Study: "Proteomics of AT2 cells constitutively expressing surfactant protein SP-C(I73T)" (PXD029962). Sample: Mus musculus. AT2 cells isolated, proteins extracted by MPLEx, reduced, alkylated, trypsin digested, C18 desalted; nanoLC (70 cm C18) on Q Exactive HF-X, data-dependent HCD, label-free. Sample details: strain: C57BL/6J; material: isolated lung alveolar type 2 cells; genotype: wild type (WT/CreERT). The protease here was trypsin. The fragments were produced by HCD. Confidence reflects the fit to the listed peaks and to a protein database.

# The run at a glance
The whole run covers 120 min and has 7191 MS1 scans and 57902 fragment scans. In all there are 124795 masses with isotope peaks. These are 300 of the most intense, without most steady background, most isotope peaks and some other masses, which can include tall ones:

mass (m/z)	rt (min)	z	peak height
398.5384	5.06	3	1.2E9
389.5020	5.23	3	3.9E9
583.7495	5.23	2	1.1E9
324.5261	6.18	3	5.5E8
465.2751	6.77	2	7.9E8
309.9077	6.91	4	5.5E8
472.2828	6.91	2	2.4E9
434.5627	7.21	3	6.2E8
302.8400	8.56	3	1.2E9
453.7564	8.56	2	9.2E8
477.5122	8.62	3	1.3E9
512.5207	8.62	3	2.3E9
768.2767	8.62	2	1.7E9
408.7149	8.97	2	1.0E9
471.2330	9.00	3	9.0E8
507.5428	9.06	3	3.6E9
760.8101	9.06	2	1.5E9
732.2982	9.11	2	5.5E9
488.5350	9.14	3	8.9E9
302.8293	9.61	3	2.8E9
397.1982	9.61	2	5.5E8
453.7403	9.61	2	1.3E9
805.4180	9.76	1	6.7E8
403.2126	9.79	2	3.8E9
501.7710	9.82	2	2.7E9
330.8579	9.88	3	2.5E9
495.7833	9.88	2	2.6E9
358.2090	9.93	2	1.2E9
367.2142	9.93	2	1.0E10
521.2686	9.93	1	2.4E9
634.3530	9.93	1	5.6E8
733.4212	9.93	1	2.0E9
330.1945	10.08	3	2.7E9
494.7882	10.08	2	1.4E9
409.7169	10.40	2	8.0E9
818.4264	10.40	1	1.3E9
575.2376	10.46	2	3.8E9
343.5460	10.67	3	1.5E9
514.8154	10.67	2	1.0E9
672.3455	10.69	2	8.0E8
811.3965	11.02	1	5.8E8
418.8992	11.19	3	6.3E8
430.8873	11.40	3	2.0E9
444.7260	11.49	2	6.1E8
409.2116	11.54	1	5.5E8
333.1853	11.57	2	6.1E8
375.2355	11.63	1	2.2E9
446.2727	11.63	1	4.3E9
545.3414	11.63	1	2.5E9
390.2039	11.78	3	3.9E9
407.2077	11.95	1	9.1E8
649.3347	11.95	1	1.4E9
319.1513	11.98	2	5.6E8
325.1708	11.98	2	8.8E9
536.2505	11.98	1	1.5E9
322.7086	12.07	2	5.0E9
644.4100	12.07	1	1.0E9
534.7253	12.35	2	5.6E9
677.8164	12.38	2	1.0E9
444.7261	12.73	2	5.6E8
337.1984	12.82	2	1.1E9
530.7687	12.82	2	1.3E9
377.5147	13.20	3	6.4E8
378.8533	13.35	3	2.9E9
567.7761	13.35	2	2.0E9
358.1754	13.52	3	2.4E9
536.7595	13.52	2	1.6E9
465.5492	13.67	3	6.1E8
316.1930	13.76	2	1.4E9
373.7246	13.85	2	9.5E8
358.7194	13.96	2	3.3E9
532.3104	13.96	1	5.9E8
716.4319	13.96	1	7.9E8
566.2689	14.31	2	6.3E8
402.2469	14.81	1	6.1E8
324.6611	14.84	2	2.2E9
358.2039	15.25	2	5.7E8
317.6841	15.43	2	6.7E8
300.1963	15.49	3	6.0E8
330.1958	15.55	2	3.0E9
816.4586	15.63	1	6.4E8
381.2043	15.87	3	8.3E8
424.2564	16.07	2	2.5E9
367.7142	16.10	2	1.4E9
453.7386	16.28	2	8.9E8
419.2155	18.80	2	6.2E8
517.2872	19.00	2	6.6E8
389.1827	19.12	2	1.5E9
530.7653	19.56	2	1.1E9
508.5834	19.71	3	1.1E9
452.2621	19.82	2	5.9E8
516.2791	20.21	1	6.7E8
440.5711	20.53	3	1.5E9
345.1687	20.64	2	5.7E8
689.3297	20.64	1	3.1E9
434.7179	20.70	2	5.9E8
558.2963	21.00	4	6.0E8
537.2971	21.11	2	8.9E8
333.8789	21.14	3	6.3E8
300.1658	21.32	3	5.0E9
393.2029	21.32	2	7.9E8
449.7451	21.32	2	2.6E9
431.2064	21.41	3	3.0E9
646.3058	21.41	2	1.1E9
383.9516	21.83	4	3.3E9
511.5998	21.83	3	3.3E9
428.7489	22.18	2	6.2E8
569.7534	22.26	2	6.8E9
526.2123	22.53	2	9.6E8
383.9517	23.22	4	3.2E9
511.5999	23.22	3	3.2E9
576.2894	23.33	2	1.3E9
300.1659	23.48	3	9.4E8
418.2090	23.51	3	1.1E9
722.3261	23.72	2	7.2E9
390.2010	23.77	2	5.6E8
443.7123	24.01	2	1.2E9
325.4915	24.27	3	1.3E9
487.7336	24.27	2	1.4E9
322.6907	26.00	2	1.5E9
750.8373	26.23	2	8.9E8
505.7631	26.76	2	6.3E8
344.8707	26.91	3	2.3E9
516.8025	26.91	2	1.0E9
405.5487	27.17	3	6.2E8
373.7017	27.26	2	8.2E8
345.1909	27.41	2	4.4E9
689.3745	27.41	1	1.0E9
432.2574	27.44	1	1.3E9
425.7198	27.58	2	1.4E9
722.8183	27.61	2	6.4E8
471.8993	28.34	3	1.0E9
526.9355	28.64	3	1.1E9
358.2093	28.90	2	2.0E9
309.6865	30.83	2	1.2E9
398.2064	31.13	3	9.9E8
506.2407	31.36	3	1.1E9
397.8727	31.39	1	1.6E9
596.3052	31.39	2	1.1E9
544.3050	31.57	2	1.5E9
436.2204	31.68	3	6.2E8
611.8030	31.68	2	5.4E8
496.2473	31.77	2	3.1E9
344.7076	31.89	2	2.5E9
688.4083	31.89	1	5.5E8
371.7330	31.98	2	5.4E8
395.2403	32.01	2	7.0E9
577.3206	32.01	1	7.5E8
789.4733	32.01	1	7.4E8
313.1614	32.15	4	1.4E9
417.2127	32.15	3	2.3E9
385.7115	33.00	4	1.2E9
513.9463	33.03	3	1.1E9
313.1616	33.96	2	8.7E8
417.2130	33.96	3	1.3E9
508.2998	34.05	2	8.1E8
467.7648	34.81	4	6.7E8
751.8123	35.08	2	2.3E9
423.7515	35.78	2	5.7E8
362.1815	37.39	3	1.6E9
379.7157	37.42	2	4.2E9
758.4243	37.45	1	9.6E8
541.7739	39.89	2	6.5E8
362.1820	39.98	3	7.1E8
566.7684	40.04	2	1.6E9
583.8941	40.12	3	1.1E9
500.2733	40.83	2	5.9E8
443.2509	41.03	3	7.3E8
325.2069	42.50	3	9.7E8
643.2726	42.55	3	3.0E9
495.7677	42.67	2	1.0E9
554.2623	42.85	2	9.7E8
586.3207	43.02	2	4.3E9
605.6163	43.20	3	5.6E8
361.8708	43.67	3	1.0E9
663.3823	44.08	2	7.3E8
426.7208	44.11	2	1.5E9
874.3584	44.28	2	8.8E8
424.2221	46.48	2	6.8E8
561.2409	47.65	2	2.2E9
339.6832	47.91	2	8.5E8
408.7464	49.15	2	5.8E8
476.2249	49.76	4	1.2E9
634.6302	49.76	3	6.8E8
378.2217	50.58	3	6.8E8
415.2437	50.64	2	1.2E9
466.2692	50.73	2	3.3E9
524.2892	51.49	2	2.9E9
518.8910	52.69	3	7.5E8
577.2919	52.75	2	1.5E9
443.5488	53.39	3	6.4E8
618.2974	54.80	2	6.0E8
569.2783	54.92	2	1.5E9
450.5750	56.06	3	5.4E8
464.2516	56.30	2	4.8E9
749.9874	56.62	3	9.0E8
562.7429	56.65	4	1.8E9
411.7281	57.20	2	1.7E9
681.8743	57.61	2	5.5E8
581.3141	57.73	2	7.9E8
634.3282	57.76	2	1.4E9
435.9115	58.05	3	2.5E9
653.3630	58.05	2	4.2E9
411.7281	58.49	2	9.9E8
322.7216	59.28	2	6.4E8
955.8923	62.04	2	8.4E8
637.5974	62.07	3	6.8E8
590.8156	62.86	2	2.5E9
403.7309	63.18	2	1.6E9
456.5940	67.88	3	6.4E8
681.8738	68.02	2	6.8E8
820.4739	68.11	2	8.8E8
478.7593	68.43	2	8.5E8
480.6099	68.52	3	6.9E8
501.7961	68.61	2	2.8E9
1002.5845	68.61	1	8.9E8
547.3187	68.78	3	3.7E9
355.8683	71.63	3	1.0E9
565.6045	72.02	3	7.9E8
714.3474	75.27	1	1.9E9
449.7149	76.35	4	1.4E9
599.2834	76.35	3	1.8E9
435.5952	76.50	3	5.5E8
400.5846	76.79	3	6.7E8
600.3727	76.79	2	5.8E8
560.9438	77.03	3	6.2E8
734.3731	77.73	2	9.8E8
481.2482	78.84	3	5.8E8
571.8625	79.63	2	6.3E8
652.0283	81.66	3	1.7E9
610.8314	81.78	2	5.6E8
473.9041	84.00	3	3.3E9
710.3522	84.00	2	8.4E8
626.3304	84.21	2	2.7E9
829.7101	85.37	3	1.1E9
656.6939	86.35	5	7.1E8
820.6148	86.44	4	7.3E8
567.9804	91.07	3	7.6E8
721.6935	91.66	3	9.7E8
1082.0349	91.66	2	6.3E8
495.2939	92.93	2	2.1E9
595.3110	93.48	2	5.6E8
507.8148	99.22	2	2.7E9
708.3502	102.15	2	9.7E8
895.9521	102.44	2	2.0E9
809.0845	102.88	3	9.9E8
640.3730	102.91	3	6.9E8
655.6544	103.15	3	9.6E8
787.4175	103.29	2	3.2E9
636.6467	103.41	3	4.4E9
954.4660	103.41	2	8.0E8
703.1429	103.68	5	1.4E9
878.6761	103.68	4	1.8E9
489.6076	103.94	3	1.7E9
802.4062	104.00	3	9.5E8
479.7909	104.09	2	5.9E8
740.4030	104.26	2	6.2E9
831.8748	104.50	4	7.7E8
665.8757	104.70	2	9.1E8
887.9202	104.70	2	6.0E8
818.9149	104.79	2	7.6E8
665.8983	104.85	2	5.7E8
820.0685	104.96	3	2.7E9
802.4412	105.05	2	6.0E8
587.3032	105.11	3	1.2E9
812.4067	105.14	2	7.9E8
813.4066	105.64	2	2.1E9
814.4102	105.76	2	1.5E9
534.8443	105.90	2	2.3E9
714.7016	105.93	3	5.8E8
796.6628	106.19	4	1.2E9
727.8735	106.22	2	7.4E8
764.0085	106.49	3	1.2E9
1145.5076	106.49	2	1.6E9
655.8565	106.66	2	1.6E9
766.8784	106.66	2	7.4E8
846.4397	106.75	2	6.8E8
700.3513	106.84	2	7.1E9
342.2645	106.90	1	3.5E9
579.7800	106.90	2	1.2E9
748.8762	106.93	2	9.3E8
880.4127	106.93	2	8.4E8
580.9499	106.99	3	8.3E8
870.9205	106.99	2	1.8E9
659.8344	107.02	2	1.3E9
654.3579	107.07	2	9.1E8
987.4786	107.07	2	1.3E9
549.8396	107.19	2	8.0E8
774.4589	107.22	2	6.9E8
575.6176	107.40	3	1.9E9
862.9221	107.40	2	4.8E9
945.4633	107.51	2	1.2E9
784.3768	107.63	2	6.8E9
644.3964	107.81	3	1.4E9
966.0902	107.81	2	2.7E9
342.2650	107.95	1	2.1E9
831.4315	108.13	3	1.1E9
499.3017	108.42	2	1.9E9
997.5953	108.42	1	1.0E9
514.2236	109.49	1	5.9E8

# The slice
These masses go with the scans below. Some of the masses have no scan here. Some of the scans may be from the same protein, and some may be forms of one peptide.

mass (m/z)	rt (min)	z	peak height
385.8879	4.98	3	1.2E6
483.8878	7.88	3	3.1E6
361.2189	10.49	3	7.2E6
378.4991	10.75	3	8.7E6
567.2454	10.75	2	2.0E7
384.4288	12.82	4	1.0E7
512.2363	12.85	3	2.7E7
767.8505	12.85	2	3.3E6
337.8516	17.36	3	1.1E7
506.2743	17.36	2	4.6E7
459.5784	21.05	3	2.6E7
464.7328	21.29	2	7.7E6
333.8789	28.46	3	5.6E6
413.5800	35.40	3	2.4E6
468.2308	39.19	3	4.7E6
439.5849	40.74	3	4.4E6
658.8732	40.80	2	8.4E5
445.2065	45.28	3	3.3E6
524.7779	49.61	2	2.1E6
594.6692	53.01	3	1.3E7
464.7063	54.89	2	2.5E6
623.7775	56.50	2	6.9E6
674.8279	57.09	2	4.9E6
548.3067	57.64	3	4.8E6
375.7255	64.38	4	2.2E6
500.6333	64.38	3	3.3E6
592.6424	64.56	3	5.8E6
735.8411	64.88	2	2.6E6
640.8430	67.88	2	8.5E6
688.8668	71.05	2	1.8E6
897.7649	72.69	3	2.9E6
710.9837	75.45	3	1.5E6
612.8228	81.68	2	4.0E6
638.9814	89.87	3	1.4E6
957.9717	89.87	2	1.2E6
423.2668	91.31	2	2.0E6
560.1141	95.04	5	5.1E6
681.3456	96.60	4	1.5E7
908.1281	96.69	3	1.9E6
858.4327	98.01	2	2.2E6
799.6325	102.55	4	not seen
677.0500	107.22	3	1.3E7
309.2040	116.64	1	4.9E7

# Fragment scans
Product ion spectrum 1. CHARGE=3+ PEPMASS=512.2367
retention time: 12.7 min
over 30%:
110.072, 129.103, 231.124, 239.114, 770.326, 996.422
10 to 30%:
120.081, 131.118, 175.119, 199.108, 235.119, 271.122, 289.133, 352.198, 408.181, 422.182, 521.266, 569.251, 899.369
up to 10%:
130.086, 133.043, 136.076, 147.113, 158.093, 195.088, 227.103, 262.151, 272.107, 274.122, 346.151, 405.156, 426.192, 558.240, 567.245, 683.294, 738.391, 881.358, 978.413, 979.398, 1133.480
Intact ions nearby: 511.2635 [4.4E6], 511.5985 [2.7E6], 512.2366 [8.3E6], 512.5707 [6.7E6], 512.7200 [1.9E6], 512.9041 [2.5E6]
Sequence: IC(cam)KHPESNFC(cam)SR (very high)
Protein: Alcohol dehydrogenase 1 (Adh1, P00329)
Assigned peaks: 110.072 -> Imm-H, 120.081 -> Imm-F, 133.043 -> Imm-C(cam), 158.093 -> y1-NH3, 175.119 -> y1, 199.108 -> int PE-CO, 227.103 -> int PE, 235.119 -> int HP, 262.151 -> y2, 274.122 -> b2, 289.133 -> int C(cam)K, 405.156 -> y3-NH3, 422.182 -> y3, 426.192 -> int C(cam)KH, 521.266 -> b4-H2O, 558.240 -> y9-H2O²⁺, 567.245 -> y9²⁺, 569.251 -> y4, 683.294 -> y5, 770.326 -> y6, 881.358 -> y7-H2O, 899.369 -> y7, 978.413 -> y8-H2O, 979.398 -> y8-NH3, 996.422 -> y8, 1133.480 -> y9

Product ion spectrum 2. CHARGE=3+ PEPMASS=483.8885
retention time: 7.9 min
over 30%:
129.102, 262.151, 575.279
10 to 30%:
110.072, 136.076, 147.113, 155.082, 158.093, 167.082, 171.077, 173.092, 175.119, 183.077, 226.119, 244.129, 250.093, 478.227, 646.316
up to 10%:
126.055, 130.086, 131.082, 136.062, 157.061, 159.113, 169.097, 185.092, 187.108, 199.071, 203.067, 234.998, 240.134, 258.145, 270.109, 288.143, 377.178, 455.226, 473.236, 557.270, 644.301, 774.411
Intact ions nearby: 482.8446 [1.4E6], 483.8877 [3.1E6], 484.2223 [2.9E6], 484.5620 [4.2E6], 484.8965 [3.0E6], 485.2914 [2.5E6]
Sequence: EASDGTDKAPTDSR (very high)
Protein: Liprin-beta-1 (Ppfibp1, Q8C8U0)
Assigned peaks: 158.093 -> y1-NH3, 169.097 -> int AP, 173.092 -> a2, 175.119 -> y1, 183.077 -> b2-H2O, 203.067 -> int SD, 244.129 -> int DK, 262.151 -> y2, 270.109 -> b3-H2O, 288.143 -> y5²⁺, 377.178 -> y3, 478.227 -> y4, 557.270 -> y5-H2O, 575.279 -> y5, 646.316 -> y6, 774.411 -> y7

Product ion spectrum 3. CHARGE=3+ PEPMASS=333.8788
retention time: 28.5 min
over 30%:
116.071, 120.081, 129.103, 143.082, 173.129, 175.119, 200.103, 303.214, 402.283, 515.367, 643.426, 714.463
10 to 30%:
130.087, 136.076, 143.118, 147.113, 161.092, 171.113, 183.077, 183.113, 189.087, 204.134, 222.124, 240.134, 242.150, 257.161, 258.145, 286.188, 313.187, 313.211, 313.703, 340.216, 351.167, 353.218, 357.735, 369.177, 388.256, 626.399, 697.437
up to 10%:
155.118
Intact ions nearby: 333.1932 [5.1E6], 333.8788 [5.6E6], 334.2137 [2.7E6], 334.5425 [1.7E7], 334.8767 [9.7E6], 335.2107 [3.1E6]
Sequence: QKELLLQK (high)
Protein: Outer dense fiber protein 2 (Odf2, A3KGV1)
Assigned peaks: 120.081 -> b2-H2O²⁺, 129.103 -> y1-H2O, 130.087 -> y1-NH3, 147.113 -> y1, 240.134 -> b2-NH3, 257.161 -> b2, 258.145 -> y2-NH3, 369.177 -> b3-NH3, 388.256 -> y3

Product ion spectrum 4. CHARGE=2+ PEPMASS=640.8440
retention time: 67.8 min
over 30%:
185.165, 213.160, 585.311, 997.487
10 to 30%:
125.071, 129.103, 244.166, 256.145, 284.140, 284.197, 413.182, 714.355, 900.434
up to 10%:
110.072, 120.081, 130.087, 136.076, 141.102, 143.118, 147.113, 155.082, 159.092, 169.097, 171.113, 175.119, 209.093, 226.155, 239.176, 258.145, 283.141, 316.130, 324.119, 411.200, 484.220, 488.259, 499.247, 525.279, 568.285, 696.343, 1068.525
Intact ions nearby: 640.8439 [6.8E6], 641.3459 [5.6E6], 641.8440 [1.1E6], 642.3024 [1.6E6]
Sequence: VLAPWEPGQQR (very high)
Protein: Uncharacterized protein C11orf16 homolog (D7h11orf16, Q9JJR6)
Assigned peaks: 141.102 -> int AP-CO, 155.082 -> int PG, 159.092 -> Imm-W, 169.097 -> int AP, 175.119 -> y1, 185.165 -> a2, 213.160 -> b2, 256.145 -> int PW-CO, 283.141 -> int PGQ, 284.140 -> int PW, 284.197 -> b3, 316.130 -> int WE, 411.200 -> int PGQQ, 413.182 -> int PWE, 484.220 -> int APWE, 488.259 -> y4, 499.247 -> y8²⁺, 568.285 -> y5-NH3, 585.311 -> y5, 696.343 -> y6-H2O, 714.355 -> y6, 900.434 -> y7, 997.487 -> y8, 1068.525 -> y9

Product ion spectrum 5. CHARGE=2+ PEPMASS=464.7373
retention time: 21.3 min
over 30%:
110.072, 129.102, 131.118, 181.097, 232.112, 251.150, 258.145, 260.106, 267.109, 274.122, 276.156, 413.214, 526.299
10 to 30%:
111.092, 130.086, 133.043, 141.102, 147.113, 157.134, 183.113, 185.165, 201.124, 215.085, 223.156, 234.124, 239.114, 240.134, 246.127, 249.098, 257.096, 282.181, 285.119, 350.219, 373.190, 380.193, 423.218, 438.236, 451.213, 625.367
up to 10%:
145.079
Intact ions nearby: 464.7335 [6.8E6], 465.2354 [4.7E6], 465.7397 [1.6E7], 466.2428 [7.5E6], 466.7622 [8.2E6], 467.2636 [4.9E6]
Sequence: none found

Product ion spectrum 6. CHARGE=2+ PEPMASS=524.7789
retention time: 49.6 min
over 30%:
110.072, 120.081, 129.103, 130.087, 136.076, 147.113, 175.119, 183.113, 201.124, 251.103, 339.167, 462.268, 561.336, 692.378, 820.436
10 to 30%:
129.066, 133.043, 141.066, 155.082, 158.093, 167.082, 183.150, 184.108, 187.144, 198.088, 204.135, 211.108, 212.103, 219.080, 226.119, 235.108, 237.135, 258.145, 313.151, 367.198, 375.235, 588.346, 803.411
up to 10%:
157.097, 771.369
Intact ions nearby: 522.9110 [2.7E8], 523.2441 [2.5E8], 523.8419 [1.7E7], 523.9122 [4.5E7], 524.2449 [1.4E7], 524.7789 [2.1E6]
Sequence: EVQMVSSLR (very high)
Protein: WD repeat-containing protein 11 (Wdr11, Q8K1X1)
Assigned peaks: 158.093 -> y1-NH3, 175.119 -> y1, 201.124 -> a2, 211.108 -> b2-H2O, 339.167 -> b3-H2O, 375.235 -> y3, 462.268 -> y4, 561.336 -> y5, 692.378 -> y6, 803.411 -> y7-NH3, 820.436 -> y7

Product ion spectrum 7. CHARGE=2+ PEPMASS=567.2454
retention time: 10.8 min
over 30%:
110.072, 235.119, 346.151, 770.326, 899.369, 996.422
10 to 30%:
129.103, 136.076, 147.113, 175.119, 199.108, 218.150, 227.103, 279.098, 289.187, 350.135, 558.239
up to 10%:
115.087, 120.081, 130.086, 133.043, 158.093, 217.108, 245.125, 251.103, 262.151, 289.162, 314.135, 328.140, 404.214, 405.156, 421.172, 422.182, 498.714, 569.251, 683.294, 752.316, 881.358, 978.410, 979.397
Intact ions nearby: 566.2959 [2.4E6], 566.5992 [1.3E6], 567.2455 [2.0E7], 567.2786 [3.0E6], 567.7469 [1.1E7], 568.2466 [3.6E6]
Compared with scan 1, this peptide measures about 401.21 Da lighter. The peaks in common include that scan's y1, y2, y3, y4, y5, y6, y7 and y8.
Sequence: HPESNFC(cam)SR (very high)
Protein: Alcohol dehydrogenase 1 (Adh1, P00329)
Assigned peaks: 110.072 -> Imm-H, 120.081 -> Imm-F, 133.043 -> Imm-C(cam), 158.093 -> y1-NH3, 175.119 -> y1, 199.108 -> int PE-CO, 217.108 -> b2-H2O, 227.103 -> int PE, 235.119 -> b2, 245.125 -> y2-NH3, 262.151 -> y2, 314.135 -> int PES, 346.151 -> b3-H2O, 405.156 -> y3-NH3, 422.182 -> y3, 498.714 -> y8²⁺, 558.239 -> parent-H2O²⁺, 569.251 -> y4, 683.294 -> y5, 752.316 -> y6-H2O, 770.326 -> y6, 881.358 -> y7-H2O, 899.369 -> y7, 978.410 -> y8-H2O, 979.397 -> y8-NH3, 996.422 -> y8

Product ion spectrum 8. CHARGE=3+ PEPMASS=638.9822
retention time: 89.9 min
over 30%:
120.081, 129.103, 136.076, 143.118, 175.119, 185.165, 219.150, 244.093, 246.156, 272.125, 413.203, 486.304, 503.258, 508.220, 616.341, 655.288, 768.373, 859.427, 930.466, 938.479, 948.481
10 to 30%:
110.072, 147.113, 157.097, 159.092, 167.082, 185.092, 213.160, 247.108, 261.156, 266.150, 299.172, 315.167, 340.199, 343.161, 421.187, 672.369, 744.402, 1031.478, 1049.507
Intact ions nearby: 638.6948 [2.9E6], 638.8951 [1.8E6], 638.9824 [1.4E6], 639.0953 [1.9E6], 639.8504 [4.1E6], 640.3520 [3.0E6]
Sequence: WTQVNQDLADQLQEAR (high)
Protein: Nesprin-2 (Syne2, Q6ZWQ0)
Assigned peaks: 159.092 -> Imm-W, 175.119 -> y1, 246.156 -> y2, 503.258 -> y4, 616.341 -> y5, 744.402 -> y6, 859.427 -> y7, 930.466 -> y8
Likely co-fragmented peptide: LVQGILFSC(cam)GGK (2+), giving 147.113 -> y1, 213.160 -> b2, 261.156 -> y3, 421.187 -> y4, 508.220 -> y5, 655.288 -> y6, 768.373 -> y7, 938.479 -> y9

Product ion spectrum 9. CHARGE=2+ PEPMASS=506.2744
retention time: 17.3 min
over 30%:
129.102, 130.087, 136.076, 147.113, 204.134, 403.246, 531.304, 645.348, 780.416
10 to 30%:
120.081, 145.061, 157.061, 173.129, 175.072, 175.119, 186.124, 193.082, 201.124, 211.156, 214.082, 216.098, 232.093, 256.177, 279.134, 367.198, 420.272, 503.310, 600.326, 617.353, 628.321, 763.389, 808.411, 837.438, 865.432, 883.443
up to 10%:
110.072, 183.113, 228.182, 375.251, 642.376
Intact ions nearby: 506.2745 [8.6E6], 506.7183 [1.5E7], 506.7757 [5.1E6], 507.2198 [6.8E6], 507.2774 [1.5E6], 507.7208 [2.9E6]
Sequence: RVFQNYGK (very high)
Protein: Annexin A1 (Anxa1, P10107)
Assigned peaks: 120.081 -> Imm-F, 129.102 -> y1-H2O, 130.087 -> y1-NH3, 136.076 -> Imm-Y, 147.113 -> y1, 186.124 -> y2-H2O, 204.134 -> y2, 228.182 -> a2, 256.177 -> b2, 367.198 -> y3, 375.251 -> a3, 403.246 -> b3, 503.310 -> a4, 531.304 -> b4, 617.353 -> a5, 628.321 -> b5-NH3, 645.348 -> b5, 780.416 -> a6, 808.411 -> b6, 837.438 -> a7, 865.432 -> b7

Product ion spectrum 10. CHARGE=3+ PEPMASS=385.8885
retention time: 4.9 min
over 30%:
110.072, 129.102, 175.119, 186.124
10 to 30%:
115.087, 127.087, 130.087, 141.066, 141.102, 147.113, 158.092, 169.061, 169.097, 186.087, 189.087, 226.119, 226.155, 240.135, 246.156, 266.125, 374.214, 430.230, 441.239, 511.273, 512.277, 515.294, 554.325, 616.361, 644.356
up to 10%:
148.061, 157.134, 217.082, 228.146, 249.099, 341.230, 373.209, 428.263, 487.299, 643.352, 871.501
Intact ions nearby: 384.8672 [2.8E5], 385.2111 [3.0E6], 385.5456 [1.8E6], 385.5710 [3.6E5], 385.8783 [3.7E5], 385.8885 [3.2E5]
Sequence: ANVGAGKKPK(cam)E (very low) / ANVGAGKK(cam)PKE (very low) / ANVGAGK(cam)KPKE (very low)
Protein: Small ribosomal subunit protein eS24 (Rps24, P62849), if the peptide is right
Assigned peaks, assuming the first: 148.061 -> y1, 158.092 -> a2, 169.061 -> b2-NH3, 186.087 -> b2, 430.230 -> y3, 871.501 -> y8

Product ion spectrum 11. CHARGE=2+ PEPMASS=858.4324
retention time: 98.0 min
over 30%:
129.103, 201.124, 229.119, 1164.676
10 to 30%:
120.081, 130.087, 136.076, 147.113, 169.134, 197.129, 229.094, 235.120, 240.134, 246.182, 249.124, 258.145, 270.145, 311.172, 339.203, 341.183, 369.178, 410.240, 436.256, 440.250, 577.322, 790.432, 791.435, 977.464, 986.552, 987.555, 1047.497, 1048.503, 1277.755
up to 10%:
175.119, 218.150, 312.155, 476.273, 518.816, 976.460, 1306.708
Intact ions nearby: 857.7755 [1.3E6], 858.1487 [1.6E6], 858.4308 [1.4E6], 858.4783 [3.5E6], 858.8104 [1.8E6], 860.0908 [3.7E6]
Sequence: DLLNNVASDEANLEAK (high)
Protein: Clusterin-associated protein 1 (Cluap1, Q8R3P7)
Assigned peaks: 129.103 -> y1-H2O, 130.087 -> y1-NH3, 147.113 -> y1, 201.124 -> a2, 218.150 -> y2, 229.119 -> b2, 240.134 -> int VAS-H2O, 258.145 -> int VAS, 976.460 -> y9, 1047.497 -> y10

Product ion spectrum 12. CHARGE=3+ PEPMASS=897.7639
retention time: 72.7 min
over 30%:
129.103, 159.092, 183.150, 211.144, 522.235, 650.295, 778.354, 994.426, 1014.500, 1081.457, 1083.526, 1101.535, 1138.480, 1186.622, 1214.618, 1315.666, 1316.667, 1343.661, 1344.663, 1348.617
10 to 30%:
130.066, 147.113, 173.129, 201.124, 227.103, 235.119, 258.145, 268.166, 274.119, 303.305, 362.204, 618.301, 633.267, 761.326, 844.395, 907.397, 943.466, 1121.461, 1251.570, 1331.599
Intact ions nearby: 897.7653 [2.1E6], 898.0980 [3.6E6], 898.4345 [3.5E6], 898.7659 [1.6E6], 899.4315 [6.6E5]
Sequence: WSSTRPEVASIEPLGSSEQQC(cam)SQK (very high)
Protein: Nuclear pore membrane glycoprotein 210 (Nup210, Q9QY81)
Assigned peaks: 129.103 -> y1-H2O, 147.113 -> y1, 159.092 -> Imm-W, 173.129 -> int SI-CO, 183.150 -> int PL-CO, 201.124 -> int SI, 211.144 -> int PL, 227.103 -> int PE, 258.145 -> y2-NH3, 268.166 -> int PLG, 274.119 -> b2, 362.204 -> y3, 522.235 -> y4, 618.301 -> b5, 633.267 -> y5-NH3, 650.295 -> y5, 761.326 -> y6-NH3, 778.354 -> y6, 844.395 -> b7, 907.397 -> y7, 943.466 -> b8, 994.426 -> y8, 1014.500 -> b9, 1081.457 -> y9, 1083.526 -> b10-H2O, 1101.535 -> b10, 1121.461 -> y10-NH3, 1138.480 -> y10, 1186.622 -> a11, 1214.618 -> b11, 1251.570 -> y11, 1315.666 -> a12, 1316.667 -> a12 isotope, 1331.599 -> y12-NH3, 1343.661 -> b12, 1344.663 -> b12 isotope, 1348.617 -> y12

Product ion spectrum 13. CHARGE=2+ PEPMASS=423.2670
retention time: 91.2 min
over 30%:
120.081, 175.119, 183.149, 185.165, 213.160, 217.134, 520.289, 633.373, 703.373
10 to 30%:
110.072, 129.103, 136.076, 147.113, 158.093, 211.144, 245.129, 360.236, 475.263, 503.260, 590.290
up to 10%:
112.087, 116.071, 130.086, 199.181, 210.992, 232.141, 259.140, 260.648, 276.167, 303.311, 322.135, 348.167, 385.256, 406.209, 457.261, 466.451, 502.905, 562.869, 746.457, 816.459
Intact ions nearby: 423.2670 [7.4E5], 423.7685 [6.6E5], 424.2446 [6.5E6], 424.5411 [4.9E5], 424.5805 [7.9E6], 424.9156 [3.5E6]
Sequence: VLLPFTR (high)
Protein: Nuclear pore membrane glycoprotein 210 (Nup210, Q9QY81)
Assigned peaks: 112.087 -> Imm-R-NH3, 120.081 -> Imm-F, 158.093 -> y1-NH3, 175.119 -> y1, 185.165 -> a2, 213.160 -> b2, 217.134 -> int PF-CO, 245.129 -> int PF, 259.140 -> y2-NH3, 260.648 -> y4²⁺, 276.167 -> y2, 406.209 -> y3-NH3, 503.260 -> y4-NH3, 520.289 -> y4, 633.373 -> y5, 746.457 -> y6
Likely co-fragmented peptide: LPFPIIDDKGR (3+), giving 211.144 -> b2, 232.141 -> y2, 360.236 -> y3, 475.263 -> y4, 590.290 -> y5, 703.373 -> y6, 816.459 -> y7

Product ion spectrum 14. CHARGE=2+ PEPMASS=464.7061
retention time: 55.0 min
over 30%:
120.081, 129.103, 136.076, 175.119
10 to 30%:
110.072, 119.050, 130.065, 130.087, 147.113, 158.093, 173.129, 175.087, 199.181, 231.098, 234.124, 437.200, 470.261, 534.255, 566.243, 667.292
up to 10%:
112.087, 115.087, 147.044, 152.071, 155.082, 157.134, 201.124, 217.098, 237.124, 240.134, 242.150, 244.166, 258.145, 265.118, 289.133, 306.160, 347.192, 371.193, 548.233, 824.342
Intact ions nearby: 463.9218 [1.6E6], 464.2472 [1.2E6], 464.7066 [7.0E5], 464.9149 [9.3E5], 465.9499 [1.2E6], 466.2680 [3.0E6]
Sequence: NFTEMMR (very high)
Protein: Clusterin-associated protein 1 (Cluap1, Q8R3P7)
Assigned peaks: 112.087 -> Imm-R-NH3, 120.081 -> Imm-F, 158.093 -> y1-NH3, 175.119 -> y1, 234.124 -> a2, 289.133 -> y2-NH3, 306.160 -> y2, 437.200 -> y3, 548.233 -> y4-H2O, 566.243 -> y4, 667.292 -> y5

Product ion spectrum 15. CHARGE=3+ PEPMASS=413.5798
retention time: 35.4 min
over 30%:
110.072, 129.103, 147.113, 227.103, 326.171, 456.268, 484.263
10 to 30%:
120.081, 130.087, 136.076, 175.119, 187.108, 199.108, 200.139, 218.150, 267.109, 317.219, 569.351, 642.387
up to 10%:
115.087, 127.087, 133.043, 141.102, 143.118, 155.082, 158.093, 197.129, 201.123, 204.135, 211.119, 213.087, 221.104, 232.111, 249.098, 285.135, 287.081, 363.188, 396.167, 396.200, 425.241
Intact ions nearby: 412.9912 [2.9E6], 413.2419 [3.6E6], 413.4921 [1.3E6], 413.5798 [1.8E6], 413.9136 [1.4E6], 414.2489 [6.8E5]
Sequence: ARGQALPEVVAK (high)
Protein: Cytosolic 10-formyltetrahydrofolate dehydrogenase (Aldh1l1, Q8R0Y6)
Assigned peaks: 129.103 -> y1-H2O, 130.087 -> y1-NH3, 147.113 -> y1, 200.139 -> y2-H2O, 201.123 -> y2-NH3, 211.119 -> b2-NH3, 218.150 -> y2, 317.219 -> y3, 326.171 -> int PEV, 396.200 -> b4-NH3, 425.241 -> int PEVV, 456.268 -> a5, 484.263 -> b5, 642.387 -> y6

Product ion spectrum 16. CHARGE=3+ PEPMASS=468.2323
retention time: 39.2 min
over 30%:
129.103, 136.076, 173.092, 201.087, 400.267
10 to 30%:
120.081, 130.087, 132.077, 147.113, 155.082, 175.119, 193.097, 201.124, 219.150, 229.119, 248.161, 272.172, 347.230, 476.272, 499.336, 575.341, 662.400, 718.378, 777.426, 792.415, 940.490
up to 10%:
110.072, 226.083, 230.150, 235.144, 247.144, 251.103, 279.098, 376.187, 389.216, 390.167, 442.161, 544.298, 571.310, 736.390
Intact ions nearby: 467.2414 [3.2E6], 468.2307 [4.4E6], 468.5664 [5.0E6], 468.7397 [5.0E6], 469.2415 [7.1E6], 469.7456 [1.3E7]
Sequence: NQGYYDYVKPR (very high)
Protein: 2-oxoglutarate dehydrogenase complex component E1 (Ogdh, Q60597)
Assigned peaks: 136.076 -> Imm-Y, 175.119 -> y1, 226.083 -> b2-NH3, 272.172 -> y2, 389.216 -> y6²⁺, 400.267 -> y3, 442.161 -> int YYD, 499.336 -> y4, 662.400 -> y5, 777.426 -> y6, 940.490 -> y7

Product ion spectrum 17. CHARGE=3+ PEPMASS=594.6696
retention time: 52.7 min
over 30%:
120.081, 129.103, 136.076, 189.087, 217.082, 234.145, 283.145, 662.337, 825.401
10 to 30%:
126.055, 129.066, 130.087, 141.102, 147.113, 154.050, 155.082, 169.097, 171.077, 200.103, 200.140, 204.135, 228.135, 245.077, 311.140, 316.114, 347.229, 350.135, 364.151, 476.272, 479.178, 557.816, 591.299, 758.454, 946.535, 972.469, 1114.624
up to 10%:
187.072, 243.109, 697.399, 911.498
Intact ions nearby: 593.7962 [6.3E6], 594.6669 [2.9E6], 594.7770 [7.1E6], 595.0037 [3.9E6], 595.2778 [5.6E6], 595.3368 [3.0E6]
Sequence: GAAQNIIPASTGAAK(cam)AVGK (very low)
Protein: Glyceraldehyde-3-phosphate dehydrogenase (Gapdh, P16858), if the peptide is right
Assigned peaks: 129.066 -> b2, 129.103 -> y1-H2O, 130.087 -> y1-NH3, 147.113 -> y1, 200.103 -> b3, 204.135 -> y2, 557.816 -> y12²⁺, 758.454 -> y8, 946.535 -> y10, 1114.624 -> y12

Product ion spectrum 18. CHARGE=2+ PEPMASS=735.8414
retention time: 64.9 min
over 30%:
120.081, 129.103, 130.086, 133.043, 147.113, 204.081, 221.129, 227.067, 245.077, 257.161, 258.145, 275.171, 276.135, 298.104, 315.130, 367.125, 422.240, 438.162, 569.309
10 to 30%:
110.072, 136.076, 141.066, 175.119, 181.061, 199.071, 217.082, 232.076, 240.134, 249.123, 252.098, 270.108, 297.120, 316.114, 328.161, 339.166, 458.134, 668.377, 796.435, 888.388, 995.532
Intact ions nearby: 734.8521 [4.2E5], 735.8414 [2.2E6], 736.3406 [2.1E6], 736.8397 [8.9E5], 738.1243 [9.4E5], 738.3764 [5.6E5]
Sequence: EDAC(cam)AQQVFFQK (very high)
Protein: Nesprin-2 (Syne2, Q6ZWQ0)
Assigned peaks: 120.081 -> Imm-F, 129.103 -> y1-H2O, 130.086 -> y1-NH3, 133.043 -> Imm-C(cam), 147.113 -> y1, 204.081 -> int AC(cam)-CO, 217.082 -> a2, 227.067 -> b2-H2O, 232.076 -> int AC(cam), 245.077 -> b2, 257.161 -> y2-H2O, 258.145 -> y2-NH3, 275.171 -> y2, 276.135 -> int FQ, 298.104 -> b3-H2O, 316.114 -> b3, 328.161 -> int AQQ, 422.240 -> y3, 458.134 -> b4-H2O, 569.309 -> y4, 668.377 -> y5, 796.435 -> y6, 995.532 -> y8

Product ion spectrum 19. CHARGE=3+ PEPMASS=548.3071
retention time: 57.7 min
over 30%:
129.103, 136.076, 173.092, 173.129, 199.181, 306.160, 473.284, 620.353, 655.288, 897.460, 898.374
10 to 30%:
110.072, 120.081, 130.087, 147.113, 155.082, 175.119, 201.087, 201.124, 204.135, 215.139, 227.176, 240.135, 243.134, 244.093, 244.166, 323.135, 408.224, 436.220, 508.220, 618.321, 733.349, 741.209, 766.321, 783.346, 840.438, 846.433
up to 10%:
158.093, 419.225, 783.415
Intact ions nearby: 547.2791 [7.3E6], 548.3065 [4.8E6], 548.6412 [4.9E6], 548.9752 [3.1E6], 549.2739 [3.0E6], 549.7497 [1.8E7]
Sequence: IILEAEKIDGAASQGK (high)
Protein: GTP-binding protein Rheb (Rheb, Q921J2)
Assigned peaks: 129.103 -> y1-H2O, 130.087 -> y1-NH3, 147.113 -> y1, 199.181 -> a2, 204.135 -> y2, 227.176 -> b2, 419.225 -> y4, 618.321 -> y7, 733.349 -> y8, 846.433 -> y9

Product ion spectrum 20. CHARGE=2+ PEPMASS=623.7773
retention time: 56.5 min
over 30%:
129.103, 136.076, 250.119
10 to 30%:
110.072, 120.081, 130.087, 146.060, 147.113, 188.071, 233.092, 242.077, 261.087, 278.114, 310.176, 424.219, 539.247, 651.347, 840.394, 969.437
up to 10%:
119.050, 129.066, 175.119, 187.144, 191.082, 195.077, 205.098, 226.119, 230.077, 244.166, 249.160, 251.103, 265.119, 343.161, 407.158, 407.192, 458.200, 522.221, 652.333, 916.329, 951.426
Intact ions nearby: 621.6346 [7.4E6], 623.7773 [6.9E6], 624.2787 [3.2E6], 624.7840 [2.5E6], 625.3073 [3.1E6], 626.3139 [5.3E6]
Sequence: NYEGMIDNYK (very high)
Protein: Outer dense fiber protein 2 (Odf2, A3KGV1)
Assigned peaks: 129.103 -> y1-H2O, 130.087 -> y1-NH3, 136.076 -> Imm-Y, 147.113 -> y1, 230.077 -> int DN, 250.119 -> a2, 261.087 -> b2-NH3, 278.114 -> b2, 310.176 -> y2, 343.161 -> int IDN, 407.158 -> b3, 407.192 -> y3-NH3, 424.219 -> y3, 522.221 -> y4-NH3, 539.247 -> y4, 652.333 -> y5, 840.394 -> y7, 951.426 -> y8-H2O, 969.437 -> y8

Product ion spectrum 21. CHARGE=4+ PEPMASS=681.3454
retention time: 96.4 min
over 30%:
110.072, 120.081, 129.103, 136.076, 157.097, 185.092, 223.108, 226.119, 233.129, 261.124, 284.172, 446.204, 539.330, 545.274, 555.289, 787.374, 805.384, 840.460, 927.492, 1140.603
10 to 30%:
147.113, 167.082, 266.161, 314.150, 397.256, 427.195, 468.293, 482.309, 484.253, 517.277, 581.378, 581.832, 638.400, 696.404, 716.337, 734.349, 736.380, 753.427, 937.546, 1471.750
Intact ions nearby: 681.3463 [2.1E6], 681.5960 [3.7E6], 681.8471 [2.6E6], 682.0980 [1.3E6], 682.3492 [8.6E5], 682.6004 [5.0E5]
Sequence: SYKGGPGSAVSPYPSFNVSSDVAALHK (very high)
Protein: Annexin A1 (Anxa1, P10107)
Assigned peaks: 110.072 -> Imm-H, 120.081 -> Imm-F, 129.103 -> y1-H2O, 136.076 -> Imm-Y, 147.113 -> y1, 157.097 -> int SP-CO, 167.082 -> int SP-H2O, 185.092 -> int SP, 223.108 -> a2, 233.129 -> int PY-CO, 261.124 -> int PY, 266.161 -> y2-H2O, 284.172 -> y2, 397.256 -> y3, 446.204 -> int PSFN, 468.293 -> y4, 539.330 -> y5, 545.274 -> int PSFNV, 638.400 -> y6, 716.337 -> b8-H2O, 734.349 -> b8, 736.380 -> y14²⁺, 753.427 -> y7, 787.374 -> b9-H2O, 805.384 -> b9, 840.460 -> y8, 927.492 -> y9, 1140.603 -> y11, 1471.750 -> y14

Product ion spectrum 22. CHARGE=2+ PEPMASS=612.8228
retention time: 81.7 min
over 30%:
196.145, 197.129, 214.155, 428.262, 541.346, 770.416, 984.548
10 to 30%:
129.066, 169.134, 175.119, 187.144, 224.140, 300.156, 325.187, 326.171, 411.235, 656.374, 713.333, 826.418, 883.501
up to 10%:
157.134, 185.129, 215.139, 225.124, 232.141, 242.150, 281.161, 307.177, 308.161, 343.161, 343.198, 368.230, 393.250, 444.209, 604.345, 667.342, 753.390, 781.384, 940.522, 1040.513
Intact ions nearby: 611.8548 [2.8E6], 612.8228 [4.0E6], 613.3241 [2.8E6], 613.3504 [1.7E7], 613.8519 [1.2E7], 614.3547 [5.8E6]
Sequence: ALDVINSAHER (moderate)
Protein: Inorganic pyrophosphatase 2, mitochondrial (Ppa2, Q91VM9), if the peptide is right
Assigned peaks: 157.134 -> a2, 175.119 -> y1, 185.129 -> b2, 300.156 -> b3, 713.333 -> y6, 826.418 -> y7, 1040.513 -> y9

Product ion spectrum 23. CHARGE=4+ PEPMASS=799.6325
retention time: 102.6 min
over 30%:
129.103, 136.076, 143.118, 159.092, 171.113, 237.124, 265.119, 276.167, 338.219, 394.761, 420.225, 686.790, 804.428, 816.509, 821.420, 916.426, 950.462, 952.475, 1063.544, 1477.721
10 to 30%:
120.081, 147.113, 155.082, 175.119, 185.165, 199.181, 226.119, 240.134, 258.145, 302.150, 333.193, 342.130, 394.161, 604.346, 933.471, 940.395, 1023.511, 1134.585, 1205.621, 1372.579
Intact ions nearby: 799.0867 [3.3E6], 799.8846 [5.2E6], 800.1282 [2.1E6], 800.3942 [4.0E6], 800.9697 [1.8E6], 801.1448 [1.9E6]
Sequence: VASLLETC(cam)KDQGLGDC(cam)GTTQQEAEALSWK (high)
Protein: Nesprin-2 (Syne2, Q6ZWQ0)
Assigned peaks: 129.103 -> y1-H2O, 143.118 -> a2, 147.113 -> y1, 159.092 -> Imm-W, 171.113 -> b2, 240.134 -> b3-H2O, 258.145 -> b3, 333.193 -> y2, 420.225 -> y3, 604.346 -> y5, 804.428 -> y7, 933.471 -> y8

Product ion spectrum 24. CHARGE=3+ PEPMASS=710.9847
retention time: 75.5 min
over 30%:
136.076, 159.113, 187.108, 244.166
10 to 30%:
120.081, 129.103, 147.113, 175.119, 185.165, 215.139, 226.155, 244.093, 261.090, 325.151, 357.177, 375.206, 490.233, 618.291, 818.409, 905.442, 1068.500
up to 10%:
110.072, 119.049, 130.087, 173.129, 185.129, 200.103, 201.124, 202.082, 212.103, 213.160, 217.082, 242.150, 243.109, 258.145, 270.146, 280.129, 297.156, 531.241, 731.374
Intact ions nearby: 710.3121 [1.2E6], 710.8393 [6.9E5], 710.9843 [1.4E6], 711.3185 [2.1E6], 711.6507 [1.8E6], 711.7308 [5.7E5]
Sequence: SVASNQSEMEYSSLQDMPK (very high)
Protein: Cell cycle and apoptosis regulator protein 2 (Ccar2, Q8VDP4)
Assigned peaks: 129.103 -> y1-H2O, 130.087 -> y1-NH3, 136.076 -> Imm-Y, 147.113 -> y1, 159.113 -> a2, 173.129 -> int SL-CO, 187.108 -> b2, 201.124 -> int SL, 202.082 -> int SN, 217.082 -> int SE, 226.155 -> y2-H2O, 242.150 -> int LQ, 243.109 -> int NQ, 244.093 -> int QD, 244.166 -> y2, 258.145 -> b3, 261.090 -> int EM, 357.177 -> int LQD, 375.206 -> y3, 490.233 -> y4, 618.291 -> y5, 731.374 -> y6, 818.409 -> y7, 905.442 -> y8, 1068.500 -> y9

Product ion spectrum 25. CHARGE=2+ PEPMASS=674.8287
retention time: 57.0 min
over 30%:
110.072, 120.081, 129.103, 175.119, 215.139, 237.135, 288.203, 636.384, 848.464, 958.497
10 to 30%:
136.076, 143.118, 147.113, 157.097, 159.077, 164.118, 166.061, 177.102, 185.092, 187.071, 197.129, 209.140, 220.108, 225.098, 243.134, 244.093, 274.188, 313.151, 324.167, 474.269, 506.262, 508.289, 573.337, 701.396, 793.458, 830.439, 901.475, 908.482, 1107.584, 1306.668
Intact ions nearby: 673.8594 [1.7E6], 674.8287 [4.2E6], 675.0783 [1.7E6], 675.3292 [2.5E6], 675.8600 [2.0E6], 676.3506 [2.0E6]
Sequence: GEGFGAEQVAEVR (very high)
Protein: Nesprin-2 (Syne2, Q6ZWQ0)
Assigned peaks: 120.081 -> Imm-F, 159.077 -> a2, 175.119 -> y1, 187.071 -> b2, 244.093 -> b3, 274.188 -> y2, 474.269 -> y4, 573.337 -> y5, 701.396 -> y6, 830.439 -> y7, 901.475 -> y8, 958.497 -> y9

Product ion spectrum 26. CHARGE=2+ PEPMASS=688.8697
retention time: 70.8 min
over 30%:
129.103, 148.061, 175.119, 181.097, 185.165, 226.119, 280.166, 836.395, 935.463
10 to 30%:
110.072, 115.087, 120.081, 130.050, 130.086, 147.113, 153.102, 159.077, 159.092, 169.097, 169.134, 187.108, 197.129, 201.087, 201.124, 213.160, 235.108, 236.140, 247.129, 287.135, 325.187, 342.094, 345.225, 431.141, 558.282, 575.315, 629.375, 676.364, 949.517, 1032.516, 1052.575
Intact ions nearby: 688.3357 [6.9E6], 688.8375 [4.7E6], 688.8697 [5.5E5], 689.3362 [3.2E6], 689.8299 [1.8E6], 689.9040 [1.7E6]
Sequence: not identified

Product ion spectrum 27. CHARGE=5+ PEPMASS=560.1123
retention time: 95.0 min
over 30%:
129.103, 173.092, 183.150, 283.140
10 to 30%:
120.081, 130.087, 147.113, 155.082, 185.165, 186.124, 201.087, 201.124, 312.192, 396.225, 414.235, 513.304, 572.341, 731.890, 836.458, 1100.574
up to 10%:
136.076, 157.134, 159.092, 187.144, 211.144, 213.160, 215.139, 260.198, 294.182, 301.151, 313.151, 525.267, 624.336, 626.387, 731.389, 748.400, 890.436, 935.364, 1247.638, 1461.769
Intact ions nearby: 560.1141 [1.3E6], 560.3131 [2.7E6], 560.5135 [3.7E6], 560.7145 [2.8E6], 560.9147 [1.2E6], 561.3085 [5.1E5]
Sequence: AENGKLVIN(deam)GKPITIFQERDPTNIK (low) / AEN(deam)GKLVINGKPITIFQERDPTNIK (low)
Protein: Glyceraldehyde-3-phosphate dehydrogenase (Gapdh, P16858), if the peptide is right
Assigned peaks, assuming the first: 120.081 -> Imm-F, 129.103 -> y1-H2O, 130.087 -> y1-NH3, 147.113 -> y1, 173.092 -> a2, 201.087 -> b2, 260.198 -> y2, 294.182 -> int PIT-H2O, 301.151 -> int N(deam)GK, 312.192 -> int PIT, 313.151 -> int PTN, 414.235 -> int IN(deam)GK, 572.341 -> y5, 731.389 -> y12²⁺, 731.890 -> y12²⁺ isotope, 836.458 -> y14²⁺, 1100.574 -> y9, 1247.638 -> y10, 1461.769 -> y12

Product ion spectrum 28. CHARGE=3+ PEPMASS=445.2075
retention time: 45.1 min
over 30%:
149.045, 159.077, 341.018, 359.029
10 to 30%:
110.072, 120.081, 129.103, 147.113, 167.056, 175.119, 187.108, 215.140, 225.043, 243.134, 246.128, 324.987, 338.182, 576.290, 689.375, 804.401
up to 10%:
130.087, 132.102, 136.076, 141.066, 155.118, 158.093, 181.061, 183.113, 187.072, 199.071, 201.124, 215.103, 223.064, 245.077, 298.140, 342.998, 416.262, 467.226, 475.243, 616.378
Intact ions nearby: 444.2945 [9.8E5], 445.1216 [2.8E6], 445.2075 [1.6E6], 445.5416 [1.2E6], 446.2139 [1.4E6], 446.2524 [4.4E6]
Sequence: DAEDVDLTHYR (very high)
Protein: Protein phosphatase 1 regulatory subunit 7 (Ppp1r7, Q3UM45)
Assigned peaks: 110.072 -> Imm-H, 136.076 -> Imm-Y, 158.093 -> y1-NH3, 159.077 -> a2, 175.119 -> y1, 187.072 -> b2, 338.182 -> y2, 467.226 -> int DLTH, 475.243 -> y3, 576.290 -> y4, 689.375 -> y5, 804.401 -> y6

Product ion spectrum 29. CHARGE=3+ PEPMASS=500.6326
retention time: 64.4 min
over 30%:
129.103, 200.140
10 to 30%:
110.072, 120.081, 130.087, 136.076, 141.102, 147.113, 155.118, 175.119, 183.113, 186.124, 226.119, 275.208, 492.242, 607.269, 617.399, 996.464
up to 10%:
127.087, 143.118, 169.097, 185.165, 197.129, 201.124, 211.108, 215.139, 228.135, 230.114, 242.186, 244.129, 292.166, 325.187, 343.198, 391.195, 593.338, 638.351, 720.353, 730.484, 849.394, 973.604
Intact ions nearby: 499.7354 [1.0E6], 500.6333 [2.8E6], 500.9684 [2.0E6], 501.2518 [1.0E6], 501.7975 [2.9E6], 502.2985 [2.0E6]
Sequence: NIEGIDKLTQLKK (very high)
Protein: Protein phosphatase 1 regulatory subunit 7 (Ppp1r7, Q3UM45)
Assigned peaks: 129.103 -> y1-H2O, 130.087 -> y1-NH3, 147.113 -> y1, 200.140 -> a2, 211.108 -> b2-NH3, 228.135 -> b2, 275.208 -> y2, 325.187 -> int LTQ-H2O, 343.198 -> int LTQ, 617.399 -> y5, 730.484 -> y6, 973.604 -> y8
Likely co-fragmented peptide: NVYKFELDTSER (3+), giving 175.119 -> y1, 391.195 -> y3, 492.242 -> y4, 607.269 -> y5, 720.353 -> y6, 849.394 -> y7, 996.464 -> y8

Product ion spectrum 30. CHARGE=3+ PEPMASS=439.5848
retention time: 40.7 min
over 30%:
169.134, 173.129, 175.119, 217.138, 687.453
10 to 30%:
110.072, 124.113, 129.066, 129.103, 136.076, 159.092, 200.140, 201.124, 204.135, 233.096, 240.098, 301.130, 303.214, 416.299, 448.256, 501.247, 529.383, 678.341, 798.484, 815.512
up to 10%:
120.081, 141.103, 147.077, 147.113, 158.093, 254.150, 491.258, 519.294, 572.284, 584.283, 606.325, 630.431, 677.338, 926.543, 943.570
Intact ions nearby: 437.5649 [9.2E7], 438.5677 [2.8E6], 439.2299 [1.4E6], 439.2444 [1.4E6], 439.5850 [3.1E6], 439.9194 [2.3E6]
Sequence: LMEQQGTLLKR (very high)
Protein: Outer dense fiber protein 2 (Odf2, A3KGV1)
Assigned peaks: 158.093 -> y1-NH3, 175.119 -> y1, 200.140 -> y3-NH3²⁺, 217.138 -> a2, 303.214 -> y2, 416.299 -> y3, 529.383 -> y4, 630.431 -> y5, 687.453 -> y6, 798.484 -> y7-NH3, 815.512 -> y7, 926.543 -> y8-NH3, 943.570 -> y8

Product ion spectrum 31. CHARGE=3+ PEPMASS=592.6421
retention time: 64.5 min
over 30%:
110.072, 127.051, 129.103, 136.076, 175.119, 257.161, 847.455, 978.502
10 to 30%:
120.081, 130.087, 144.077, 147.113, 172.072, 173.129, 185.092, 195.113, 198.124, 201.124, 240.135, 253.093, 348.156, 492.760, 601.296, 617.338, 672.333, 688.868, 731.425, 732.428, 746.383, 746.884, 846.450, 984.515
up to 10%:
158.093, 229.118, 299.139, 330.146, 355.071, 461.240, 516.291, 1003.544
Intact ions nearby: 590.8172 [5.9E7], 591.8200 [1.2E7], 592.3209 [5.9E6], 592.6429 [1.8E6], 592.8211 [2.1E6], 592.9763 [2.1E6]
Sequence: no reliable match

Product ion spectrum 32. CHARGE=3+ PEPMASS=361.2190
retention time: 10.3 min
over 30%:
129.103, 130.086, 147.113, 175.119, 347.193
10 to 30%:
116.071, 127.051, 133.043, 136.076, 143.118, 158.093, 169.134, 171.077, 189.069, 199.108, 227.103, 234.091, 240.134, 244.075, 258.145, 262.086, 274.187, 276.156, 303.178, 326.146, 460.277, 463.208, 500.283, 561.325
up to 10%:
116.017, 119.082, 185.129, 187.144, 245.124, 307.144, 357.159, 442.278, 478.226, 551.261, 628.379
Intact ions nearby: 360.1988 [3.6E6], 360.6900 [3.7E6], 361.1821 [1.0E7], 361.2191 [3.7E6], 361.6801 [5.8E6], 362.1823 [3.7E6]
Sequence: KVPEKPEVR (very high)
Protein: Spliceosome associated factor 3, U4/U6 recycling protein (Sart3, Q9JLI8)
Assigned peaks: 158.093 -> y1-NH3, 175.119 -> y1, 274.187 -> y2, 500.283 -> y4, 628.379 -> y5

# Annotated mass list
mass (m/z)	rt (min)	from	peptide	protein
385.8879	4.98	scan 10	ANVGAGKKPK(cam)E (only a guess)	Rps24, if the peptide is right
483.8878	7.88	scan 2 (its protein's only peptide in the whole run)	EASDGTDKAPTDSR	Ppfibp1 (rests on one peptide)
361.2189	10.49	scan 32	KVPEKPEVR	Sart3
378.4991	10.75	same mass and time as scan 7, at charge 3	HPESNFC(cam)SR	Adh1
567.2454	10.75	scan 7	HPESNFC(cam)SR	Adh1
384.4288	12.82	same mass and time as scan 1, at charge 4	IC(cam)KHPESNFC(cam)SR	Adh1
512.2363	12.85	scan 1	IC(cam)KHPESNFC(cam)SR	Adh1
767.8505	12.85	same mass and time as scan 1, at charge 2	IC(cam)KHPESNFC(cam)SR	Adh1
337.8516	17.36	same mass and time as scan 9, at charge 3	RVFQNYGK	Anxa1
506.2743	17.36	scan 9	RVFQNYGK	Anxa1
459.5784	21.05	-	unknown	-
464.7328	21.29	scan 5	unknown	-
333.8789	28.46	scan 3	QKELLLQK	Odf2
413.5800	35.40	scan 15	ARGQALPEVVAK	Aldh1l1
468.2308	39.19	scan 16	NQGYYDYVKPR	Ogdh
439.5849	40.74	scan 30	LMEQQGTLLKR	Odf2
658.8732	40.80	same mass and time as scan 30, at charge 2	LMEQQGTLLKR	Odf2
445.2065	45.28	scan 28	DAEDVDLTHYR	Ppp1r7
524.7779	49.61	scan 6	EVQMVSSLR	Wdr11
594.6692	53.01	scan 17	GAAQNIIPASTGAAK(cam)AVGK (only a guess)	Gapdh, if the peptide is right
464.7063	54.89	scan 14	NFTEMMR	Cluap1
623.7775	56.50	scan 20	NYEGMIDNYK	Odf2
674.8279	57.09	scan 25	GEGFGAEQVAEVR	Syne2
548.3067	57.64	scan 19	IILEAEKIDGAASQGK	Rheb
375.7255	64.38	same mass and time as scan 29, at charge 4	NIEGIDKLTQLKK	Ppp1r7
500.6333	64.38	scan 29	NIEGIDKLTQLKK	Ppp1r7
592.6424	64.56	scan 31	unknown	-
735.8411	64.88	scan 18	EDAC(cam)AQQVFFQK	Syne2
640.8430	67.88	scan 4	VLAPWEPGQQR	D7h11orf16
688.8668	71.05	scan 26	unknown	-
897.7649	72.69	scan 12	WSSTRPEVASIEPLGSSEQQC(cam)SQK	Nup210
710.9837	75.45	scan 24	SVASNQSEMEYSSLQDMPK	Ccar2
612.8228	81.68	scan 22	ALDVINSAHER (uncertain)	Ppa2, if the peptide is right
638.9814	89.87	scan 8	WTQVNQDLADQLQEAR	Syne2
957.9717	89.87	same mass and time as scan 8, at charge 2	WTQVNQDLADQLQEAR	Syne2
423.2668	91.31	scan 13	VLLPFTR	Nup210
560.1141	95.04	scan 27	AENGKLVIN(deam)GKPITIFQERDPTNIK (only a guess)	Gapdh, if the peptide is right
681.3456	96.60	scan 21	SYKGGPGSAVSPYPSFNVSSDVAALHK	Anxa1
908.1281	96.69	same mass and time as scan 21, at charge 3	SYKGGPGSAVSPYPSFNVSSDVAALHK	Anxa1
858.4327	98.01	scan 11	DLLNNVASDEANLEAK	Cluap1
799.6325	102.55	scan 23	VASLLETC(cam)KDQGLGDC(cam)GTTQQEAEALSWK	Syne2
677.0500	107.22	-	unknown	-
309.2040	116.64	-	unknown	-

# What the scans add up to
- Scans 1 and 7: 2 peptides of Alcohol dehydrogenase 1 (Adh1, P00329). These scans cover residues 103-114 of its 375 residues.
- Scans 3, 20 and 30: 3 peptides of Outer dense fiber protein 2 (Odf2, A3KGV1). These scans cover residues 252-259, 286-296 and 538-547 of its 830 residues.
- Scans 8, 18, 23 and 25: 4 peptides of Nesprin-2 (Syne2, Q6ZWQ0). These scans cover residues 4279-4307, 4546-4557, 4794-4806 and 5352-5367 of its 6874 residues.
- Scans 9 and 21: 2 peptides of Annexin A1 (Anxa1, P10107). These scans cover residues 27-53 and 235-242 of its 346 residues.
- Scans 11 and 14: 2 peptides of Clusterin-associated protein 1 (Cluap1, Q8R3P7). These scans cover residues 8-14 and 201-216 of its 413 residues.
- Scans 12 and 13: 2 peptides of Nuclear pore membrane glycoprotein 210 (Nup210, Q9QY81). These scans cover residues 33-39 and 56-79 of its 1886 residues.
- Scans 28 and 29: 2 peptides of Protein phosphatase 1 regulatory subunit 7 (Ppp1r7, Q3UM45). These scans cover residues 78-88 and 157-169 of its 361 residues.